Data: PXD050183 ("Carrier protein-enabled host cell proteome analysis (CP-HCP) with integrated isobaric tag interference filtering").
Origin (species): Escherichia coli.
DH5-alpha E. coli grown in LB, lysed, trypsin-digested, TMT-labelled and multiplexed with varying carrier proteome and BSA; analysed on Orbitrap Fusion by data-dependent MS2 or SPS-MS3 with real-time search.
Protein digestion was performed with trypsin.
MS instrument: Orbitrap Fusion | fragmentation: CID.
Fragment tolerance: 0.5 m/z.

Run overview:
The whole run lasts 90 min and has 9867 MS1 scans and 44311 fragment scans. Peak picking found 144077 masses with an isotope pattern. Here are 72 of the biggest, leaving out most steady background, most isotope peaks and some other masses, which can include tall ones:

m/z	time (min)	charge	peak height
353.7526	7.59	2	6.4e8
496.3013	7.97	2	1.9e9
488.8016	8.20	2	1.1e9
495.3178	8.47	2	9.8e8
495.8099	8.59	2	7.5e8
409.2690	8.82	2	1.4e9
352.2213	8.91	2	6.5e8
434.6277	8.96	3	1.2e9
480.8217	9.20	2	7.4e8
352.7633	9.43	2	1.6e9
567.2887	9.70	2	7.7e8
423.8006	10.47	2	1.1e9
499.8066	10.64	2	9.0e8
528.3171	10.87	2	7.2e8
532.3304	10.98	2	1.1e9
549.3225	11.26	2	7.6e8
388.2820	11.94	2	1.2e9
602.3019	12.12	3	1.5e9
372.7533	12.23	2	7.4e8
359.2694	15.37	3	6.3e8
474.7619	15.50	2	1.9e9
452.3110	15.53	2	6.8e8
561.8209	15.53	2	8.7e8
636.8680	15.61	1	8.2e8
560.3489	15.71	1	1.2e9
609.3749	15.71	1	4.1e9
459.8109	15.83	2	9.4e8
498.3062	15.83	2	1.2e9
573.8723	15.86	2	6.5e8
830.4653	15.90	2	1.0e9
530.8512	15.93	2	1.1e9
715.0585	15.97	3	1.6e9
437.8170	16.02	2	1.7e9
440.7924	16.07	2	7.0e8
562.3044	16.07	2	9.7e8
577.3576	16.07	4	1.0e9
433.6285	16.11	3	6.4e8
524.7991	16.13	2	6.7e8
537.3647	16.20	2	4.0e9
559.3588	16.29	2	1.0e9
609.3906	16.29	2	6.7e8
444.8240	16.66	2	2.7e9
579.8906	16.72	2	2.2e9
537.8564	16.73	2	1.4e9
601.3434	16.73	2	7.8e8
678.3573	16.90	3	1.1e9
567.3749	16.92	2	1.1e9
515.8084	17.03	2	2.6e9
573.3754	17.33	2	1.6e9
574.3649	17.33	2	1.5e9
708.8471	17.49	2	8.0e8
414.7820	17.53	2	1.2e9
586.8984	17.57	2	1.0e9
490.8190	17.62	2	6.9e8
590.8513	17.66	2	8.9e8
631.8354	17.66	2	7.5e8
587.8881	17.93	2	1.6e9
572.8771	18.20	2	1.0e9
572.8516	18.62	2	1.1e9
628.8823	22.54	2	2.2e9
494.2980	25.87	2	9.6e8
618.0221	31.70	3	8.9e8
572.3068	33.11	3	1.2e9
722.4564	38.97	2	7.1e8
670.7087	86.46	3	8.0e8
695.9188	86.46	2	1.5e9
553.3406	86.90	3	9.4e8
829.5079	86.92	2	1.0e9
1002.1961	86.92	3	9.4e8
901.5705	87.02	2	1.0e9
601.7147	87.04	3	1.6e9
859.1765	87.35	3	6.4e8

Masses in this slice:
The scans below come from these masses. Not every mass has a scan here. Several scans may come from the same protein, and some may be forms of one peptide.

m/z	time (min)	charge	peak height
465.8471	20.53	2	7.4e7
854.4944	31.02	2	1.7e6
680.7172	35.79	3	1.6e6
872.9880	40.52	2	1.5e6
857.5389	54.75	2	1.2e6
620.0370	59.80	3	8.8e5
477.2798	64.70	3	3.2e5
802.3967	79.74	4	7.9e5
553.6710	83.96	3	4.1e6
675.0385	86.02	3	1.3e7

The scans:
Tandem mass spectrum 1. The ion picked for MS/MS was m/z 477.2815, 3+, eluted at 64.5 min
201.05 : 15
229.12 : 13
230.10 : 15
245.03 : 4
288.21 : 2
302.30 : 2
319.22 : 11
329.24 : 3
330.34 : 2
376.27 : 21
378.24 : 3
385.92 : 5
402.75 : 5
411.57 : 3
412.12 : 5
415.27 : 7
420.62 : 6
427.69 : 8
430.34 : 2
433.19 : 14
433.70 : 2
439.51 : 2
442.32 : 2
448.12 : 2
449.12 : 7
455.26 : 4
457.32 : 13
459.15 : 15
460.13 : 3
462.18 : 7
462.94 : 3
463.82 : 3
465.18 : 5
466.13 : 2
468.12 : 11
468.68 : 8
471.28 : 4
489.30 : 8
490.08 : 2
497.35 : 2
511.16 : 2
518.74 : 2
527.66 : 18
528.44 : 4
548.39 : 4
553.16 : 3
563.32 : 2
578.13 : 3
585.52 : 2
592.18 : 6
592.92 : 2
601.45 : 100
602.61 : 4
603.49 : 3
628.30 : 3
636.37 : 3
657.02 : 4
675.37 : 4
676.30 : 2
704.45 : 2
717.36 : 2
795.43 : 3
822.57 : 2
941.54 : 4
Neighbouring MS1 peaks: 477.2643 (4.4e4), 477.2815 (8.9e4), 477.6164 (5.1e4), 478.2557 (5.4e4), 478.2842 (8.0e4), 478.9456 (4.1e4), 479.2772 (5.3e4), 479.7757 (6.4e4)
Peak identities: 201.05 a2, 229.12 b2, 376.27 y1 or b3, 427.69 y5 2+, 433.19 y9-H2O 3+, 459.15 b4-H2O, 460.13 b4-H2O iso1, 489.30 y2, 527.66 b9 2+ or y7 2+, 601.45 y8 2+, 941.54 b8
Putative IDs:
  DIFTVHDILK(tmt) (0.99)

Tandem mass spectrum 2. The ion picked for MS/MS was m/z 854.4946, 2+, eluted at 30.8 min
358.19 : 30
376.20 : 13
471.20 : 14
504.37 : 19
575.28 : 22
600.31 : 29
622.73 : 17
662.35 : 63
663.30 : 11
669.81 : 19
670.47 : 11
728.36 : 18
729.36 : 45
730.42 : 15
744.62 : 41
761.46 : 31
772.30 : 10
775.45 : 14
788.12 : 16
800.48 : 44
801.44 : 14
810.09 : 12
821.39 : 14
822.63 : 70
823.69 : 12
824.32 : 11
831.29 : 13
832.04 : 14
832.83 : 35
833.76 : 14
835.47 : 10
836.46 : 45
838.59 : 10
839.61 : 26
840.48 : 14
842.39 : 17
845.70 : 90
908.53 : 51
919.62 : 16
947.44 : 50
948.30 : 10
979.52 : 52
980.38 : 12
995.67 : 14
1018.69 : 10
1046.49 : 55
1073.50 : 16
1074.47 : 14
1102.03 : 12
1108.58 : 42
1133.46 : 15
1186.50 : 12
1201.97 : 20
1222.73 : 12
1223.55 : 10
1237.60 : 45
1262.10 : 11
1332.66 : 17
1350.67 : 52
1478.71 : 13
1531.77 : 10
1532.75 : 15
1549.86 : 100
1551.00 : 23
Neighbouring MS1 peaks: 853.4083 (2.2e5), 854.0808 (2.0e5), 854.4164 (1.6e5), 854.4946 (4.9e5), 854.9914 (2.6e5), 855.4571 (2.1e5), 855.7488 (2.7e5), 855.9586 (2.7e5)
Peak identities: 358.19 b1, 376.20 y1, 471.20 b2, 504.37 y2, 575.28 y3, 600.31 b3, 662.35 y4, 663.30 y4 iso1, 729.36 b4, 730.42 b4 iso1, 761.46 y5, 800.48 b5, 801.44 b5 iso1, 845.70 parent-H2O 2+, 908.53 y6, 947.44 b6, 948.30 b6 iso1, 979.52 y7, 980.38 y7 iso1, 1046.49 b7, 1108.58 y8, 1133.46 b8, 1186.50 b9-H2O, 1237.60 y9, 1332.66 b10, 1350.67 y10
Putative IDs:
  (tmt)-QLEEAFVSAQK(tmt) (0.99)

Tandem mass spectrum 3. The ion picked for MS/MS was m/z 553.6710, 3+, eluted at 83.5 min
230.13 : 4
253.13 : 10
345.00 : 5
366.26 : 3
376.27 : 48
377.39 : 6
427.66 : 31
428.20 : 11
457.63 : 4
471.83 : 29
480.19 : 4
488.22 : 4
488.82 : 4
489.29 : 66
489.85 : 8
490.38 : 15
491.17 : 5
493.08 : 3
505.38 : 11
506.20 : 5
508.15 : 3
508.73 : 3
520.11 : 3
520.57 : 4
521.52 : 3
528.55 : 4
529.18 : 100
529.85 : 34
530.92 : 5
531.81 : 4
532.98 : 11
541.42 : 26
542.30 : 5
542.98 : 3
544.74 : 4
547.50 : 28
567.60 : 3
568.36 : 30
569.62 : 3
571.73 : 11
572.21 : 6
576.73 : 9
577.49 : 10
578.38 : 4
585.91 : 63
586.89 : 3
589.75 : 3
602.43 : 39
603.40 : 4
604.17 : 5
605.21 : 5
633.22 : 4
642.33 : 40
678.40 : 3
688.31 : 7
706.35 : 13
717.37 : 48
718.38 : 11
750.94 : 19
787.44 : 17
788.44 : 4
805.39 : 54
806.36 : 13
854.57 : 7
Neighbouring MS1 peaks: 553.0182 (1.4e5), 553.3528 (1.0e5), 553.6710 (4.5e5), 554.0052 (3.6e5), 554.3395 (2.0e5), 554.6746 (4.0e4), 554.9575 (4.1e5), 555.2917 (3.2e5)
Peak identities: 376.27 y1, 377.39 y1 iso1, 427.66 y5 2+, 471.83 b6 2+, 489.29 y2, 529.18 b7 2+, 576.73 b8-H2O 2+, 585.91 b8 2+, 602.43 y3, 603.40 y3 iso1, 642.33 b9 2+, 688.31 b4-H2O, 706.35 b4, 717.37 y4, 718.38 y4 iso1, 787.44 b5-H2O, 788.44 b5-H2O iso1, 805.39 b5, 806.36 b5 iso1, 854.57 y5
Putative IDs:
  (tmt)-DIFTVHDILK(tmt) (0.99)

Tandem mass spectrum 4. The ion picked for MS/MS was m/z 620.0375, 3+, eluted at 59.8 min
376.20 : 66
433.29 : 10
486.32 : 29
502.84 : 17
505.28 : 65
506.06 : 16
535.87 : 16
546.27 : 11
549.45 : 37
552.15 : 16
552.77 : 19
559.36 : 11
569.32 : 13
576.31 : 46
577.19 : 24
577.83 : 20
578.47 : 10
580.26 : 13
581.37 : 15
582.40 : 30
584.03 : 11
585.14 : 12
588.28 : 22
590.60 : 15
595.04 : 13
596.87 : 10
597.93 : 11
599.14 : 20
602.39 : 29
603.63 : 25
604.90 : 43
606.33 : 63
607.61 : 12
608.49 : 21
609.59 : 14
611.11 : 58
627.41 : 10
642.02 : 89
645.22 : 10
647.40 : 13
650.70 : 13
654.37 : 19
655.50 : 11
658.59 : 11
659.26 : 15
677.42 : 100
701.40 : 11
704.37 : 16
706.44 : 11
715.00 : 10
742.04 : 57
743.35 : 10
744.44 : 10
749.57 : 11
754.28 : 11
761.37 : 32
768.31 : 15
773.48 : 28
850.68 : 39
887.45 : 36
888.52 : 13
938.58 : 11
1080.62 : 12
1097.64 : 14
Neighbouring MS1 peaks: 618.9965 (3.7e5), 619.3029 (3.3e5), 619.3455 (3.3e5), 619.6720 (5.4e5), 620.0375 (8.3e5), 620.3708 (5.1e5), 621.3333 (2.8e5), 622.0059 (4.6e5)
Peak identities: 376.20 y1, 486.32 y8 2+, 505.28 y2, 549.45 b8 2+, 569.32 b3, 576.31 y3, 577.83 b9 2+, 595.04 y10 2+, 606.33 b10 2+, 642.02 b11 2+, 645.22 y11 2+, 647.40 y4, 677.42 b12 2+, 704.37 y5, 742.04 b13 2+, 743.35 y6-H2O, 761.37 y6, 887.45 b6, 888.52 b6 iso1, 1097.64 b8
Putative IDs:
  (tmt)-ILITGC(cam)PIGGAAEK(tmt) (0.99)

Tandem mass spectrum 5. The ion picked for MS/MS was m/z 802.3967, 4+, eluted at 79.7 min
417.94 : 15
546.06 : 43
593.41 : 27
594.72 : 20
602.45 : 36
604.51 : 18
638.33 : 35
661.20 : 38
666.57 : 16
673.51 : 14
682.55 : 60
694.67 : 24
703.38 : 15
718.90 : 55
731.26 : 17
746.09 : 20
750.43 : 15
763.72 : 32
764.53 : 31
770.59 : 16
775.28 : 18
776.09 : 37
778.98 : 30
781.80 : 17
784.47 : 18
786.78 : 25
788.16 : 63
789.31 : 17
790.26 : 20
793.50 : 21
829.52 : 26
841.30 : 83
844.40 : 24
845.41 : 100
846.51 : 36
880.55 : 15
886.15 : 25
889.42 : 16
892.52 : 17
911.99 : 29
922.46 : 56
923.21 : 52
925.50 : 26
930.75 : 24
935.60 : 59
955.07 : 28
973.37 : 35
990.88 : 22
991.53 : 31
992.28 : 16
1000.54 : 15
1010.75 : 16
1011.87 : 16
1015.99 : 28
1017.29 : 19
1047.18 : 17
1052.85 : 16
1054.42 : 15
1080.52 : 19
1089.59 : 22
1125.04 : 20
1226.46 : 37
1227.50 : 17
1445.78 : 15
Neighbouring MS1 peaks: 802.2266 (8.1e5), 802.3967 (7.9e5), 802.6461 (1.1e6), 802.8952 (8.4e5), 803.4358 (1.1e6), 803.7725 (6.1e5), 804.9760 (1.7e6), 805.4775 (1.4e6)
Peak identities: 604.51 y11 2+, 661.20 y18 3+, 682.55 b10 2+, 718.90 y14 2+, 731.26 y6-NH3, 763.72 b11 2+, 775.28 y15 2+, 788.16 b20 3+, 829.52 b12 2+, 841.30 y16 2+, 845.41 y7, 846.51 y7 iso1, 886.15 b13 2+, 922.46 y17 2+, 925.50 b6, 955.07 y26 3+, 990.88 y18 2+, 1000.54 b16 2+, 1054.42 b7, 1226.46 b9, 1227.50 b9 iso1
Putative IDs:
  (tmt)-DWSGSYETAHYMLGTAAGPHPYPTIVR (0.99)

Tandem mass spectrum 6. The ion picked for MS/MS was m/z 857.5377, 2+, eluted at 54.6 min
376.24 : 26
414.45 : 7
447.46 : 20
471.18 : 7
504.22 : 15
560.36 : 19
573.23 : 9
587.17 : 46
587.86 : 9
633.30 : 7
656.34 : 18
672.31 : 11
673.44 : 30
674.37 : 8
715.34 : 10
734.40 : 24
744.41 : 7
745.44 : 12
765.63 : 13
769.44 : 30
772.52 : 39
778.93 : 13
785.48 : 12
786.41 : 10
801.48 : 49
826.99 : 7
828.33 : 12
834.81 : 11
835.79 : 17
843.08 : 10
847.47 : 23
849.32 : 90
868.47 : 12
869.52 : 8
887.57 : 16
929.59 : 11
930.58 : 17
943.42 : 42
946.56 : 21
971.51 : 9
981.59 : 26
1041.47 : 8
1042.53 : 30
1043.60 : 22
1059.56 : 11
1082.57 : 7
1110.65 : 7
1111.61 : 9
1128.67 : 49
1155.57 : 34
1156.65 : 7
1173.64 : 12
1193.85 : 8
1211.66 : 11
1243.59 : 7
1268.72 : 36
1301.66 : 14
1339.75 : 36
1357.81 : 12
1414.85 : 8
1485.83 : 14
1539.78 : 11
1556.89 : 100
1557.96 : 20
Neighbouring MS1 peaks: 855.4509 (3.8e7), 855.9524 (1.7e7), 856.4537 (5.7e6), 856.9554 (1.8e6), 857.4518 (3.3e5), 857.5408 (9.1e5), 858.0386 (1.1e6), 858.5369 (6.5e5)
Peak identities: 376.24 y1, 560.36 y3, 573.23 b3, 656.34 y4-NH3, 672.31 b4, 673.44 y4, 674.37 y4 iso1, 744.41 y5, 785.48 b5, 849.32 parent-NH3 2+, 929.59 y7, 1041.47 b8, 1042.53 y8, 1043.60 y8 iso1
Putative IDs:
  (tmt)-TNQVLGQALLAK(tmt) (0.98)

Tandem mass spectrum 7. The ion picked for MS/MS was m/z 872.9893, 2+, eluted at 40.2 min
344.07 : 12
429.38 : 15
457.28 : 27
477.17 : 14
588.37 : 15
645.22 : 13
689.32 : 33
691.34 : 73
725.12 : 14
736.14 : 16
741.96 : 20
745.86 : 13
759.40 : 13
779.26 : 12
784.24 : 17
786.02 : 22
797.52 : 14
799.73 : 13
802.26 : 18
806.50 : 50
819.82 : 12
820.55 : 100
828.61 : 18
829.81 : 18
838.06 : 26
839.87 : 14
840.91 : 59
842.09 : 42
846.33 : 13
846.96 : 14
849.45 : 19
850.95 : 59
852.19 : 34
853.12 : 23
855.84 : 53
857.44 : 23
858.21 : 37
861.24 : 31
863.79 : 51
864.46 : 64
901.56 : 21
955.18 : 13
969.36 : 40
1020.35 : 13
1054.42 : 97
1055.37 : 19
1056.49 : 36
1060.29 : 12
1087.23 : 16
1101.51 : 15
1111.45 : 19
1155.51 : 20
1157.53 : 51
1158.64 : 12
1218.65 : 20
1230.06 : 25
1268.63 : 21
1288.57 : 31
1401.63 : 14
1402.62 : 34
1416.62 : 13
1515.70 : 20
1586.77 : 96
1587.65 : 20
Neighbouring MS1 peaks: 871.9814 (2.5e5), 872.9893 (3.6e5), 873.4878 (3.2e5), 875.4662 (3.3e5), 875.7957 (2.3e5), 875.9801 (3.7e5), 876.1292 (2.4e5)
Peak identities: 344.07 b1, 457.28 b2, 477.17 y2, 588.37 b3, 645.22 y9 2+, 689.32 b4, 691.34 y4, 759.40 b5-NH3, 806.50 y5, 863.79 parent-H2O 2+, 969.36 y6, 1054.42 b7, 1055.37 b7 iso1, 1056.49 y7, 1155.51 b8, 1157.53 y8, 1158.64 y8 iso1, 1268.63 b9, 1288.57 y9, 1401.63 y10
Putative IDs:
  (tmt)-NLMTSYDTLTK(tmt) (0.99)

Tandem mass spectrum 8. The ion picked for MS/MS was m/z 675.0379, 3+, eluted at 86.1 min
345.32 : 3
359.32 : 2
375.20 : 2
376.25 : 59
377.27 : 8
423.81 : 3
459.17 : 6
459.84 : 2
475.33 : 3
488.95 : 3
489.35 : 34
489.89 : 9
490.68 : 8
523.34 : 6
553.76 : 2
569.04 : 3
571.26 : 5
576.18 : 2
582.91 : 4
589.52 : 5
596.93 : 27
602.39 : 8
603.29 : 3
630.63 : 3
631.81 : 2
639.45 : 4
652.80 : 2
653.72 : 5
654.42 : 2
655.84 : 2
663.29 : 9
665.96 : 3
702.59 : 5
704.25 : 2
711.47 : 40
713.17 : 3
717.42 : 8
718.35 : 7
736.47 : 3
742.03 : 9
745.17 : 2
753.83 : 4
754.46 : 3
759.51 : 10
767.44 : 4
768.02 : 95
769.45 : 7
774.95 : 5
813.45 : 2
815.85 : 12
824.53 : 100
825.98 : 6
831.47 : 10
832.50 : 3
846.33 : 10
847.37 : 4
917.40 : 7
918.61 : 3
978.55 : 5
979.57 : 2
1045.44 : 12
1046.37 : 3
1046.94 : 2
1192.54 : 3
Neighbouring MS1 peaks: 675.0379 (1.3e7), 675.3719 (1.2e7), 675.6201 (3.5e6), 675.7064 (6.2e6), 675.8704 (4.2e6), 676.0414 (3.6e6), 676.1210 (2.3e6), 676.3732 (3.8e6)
Peak identities: 376.25 y1, 377.27 y1 iso1, 459.17 b6 2+, 489.35 y2, 489.89 y6 2+, 523.34 b7 2+, 553.76 y7 2+, 571.26 b3, 596.93 b8 2+, 602.39 y3, 603.29 y3 iso1, 711.47 b10 2+, 717.42 y4, 768.02 b11 2+, 813.45 y5-H2O, 815.85 b12-H2O 2+ or b12-NH3 2+, 824.53 b12 2+, 831.47 y5, 832.50 y5 iso1, 846.33 b5, 847.37 b5 iso1, 917.40 b6, 978.55 y6, 979.57 y6 iso1, 1045.44 b7, 1046.37 b7 iso1, 1192.54 b8
Putative IDs:
  (tmt)-DPEFQAQFNDLLK(tmt) (0.99)

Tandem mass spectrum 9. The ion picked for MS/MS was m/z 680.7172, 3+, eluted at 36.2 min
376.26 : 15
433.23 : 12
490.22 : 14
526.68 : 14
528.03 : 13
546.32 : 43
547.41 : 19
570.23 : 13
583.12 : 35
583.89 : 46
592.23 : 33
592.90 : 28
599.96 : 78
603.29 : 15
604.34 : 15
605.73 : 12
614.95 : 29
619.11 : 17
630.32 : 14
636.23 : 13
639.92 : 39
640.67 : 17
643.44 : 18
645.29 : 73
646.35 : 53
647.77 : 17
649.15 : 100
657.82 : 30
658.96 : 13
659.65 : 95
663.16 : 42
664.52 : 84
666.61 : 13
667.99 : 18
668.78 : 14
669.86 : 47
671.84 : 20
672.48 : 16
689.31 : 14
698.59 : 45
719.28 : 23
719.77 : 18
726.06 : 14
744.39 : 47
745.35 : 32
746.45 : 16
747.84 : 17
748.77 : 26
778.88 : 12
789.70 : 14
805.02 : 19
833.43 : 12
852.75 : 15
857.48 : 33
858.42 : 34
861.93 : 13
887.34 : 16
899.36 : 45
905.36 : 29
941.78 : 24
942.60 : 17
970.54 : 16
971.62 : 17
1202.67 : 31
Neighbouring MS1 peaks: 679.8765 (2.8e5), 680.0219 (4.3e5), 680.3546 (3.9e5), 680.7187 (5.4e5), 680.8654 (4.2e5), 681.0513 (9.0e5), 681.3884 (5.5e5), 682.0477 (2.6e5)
Peak identities: 546.32 y5, 547.41 y5 iso1, 592.23 b8 2+, 599.96 y14 3+, 639.92 b9-H2O 2+, 645.29 y6, 649.15 b9 2+, 698.59 b10 2+, 744.39 y7, 747.84 b11 2+, 805.02 b12 2+, 857.48 y8, 861.93 b13 2+, 899.36 y14 2+, 905.36 b14 2+, 970.54 y9
Putative IDs:
  ENPDK(tmt)EQLLVVNLSGR (0.99)

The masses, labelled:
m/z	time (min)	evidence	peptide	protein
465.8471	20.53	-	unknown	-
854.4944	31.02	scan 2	(tmt)-QLEEAFVSAQK(tmt)	trpB
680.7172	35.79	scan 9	ENPDK(tmt)EQLLVVNLSGR	trpB
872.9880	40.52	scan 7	(tmt)-NLMTSYDTLTK(tmt)	ycaC
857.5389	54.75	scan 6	(tmt)-TNQVLGQALLAK(tmt)	trpB
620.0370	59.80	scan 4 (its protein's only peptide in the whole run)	(tmt)-ILITGC(cam)PIGGAAEK(tmt)	yjiM (rests on one peptide)
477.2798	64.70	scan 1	DIFTVHDILK(tmt)	trpB
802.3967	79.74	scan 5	(tmt)-DWSGSYETAHYMLGTAAGPHPYPTIVR	trpB
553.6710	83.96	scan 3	(tmt)-DIFTVHDILK(tmt)	trpB
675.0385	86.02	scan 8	(tmt)-DPEFQAQFNDLLK(tmt)	trpB

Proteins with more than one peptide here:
- Scans 1, 2, 3, 5, 6, 8 and 9: 6 peptides of Tryptophan synthase beta chain (trpB, P0A879). These scans cover residues 27-50, 88-99, 176-202, 364-379 and 383-392 of its 397 residues.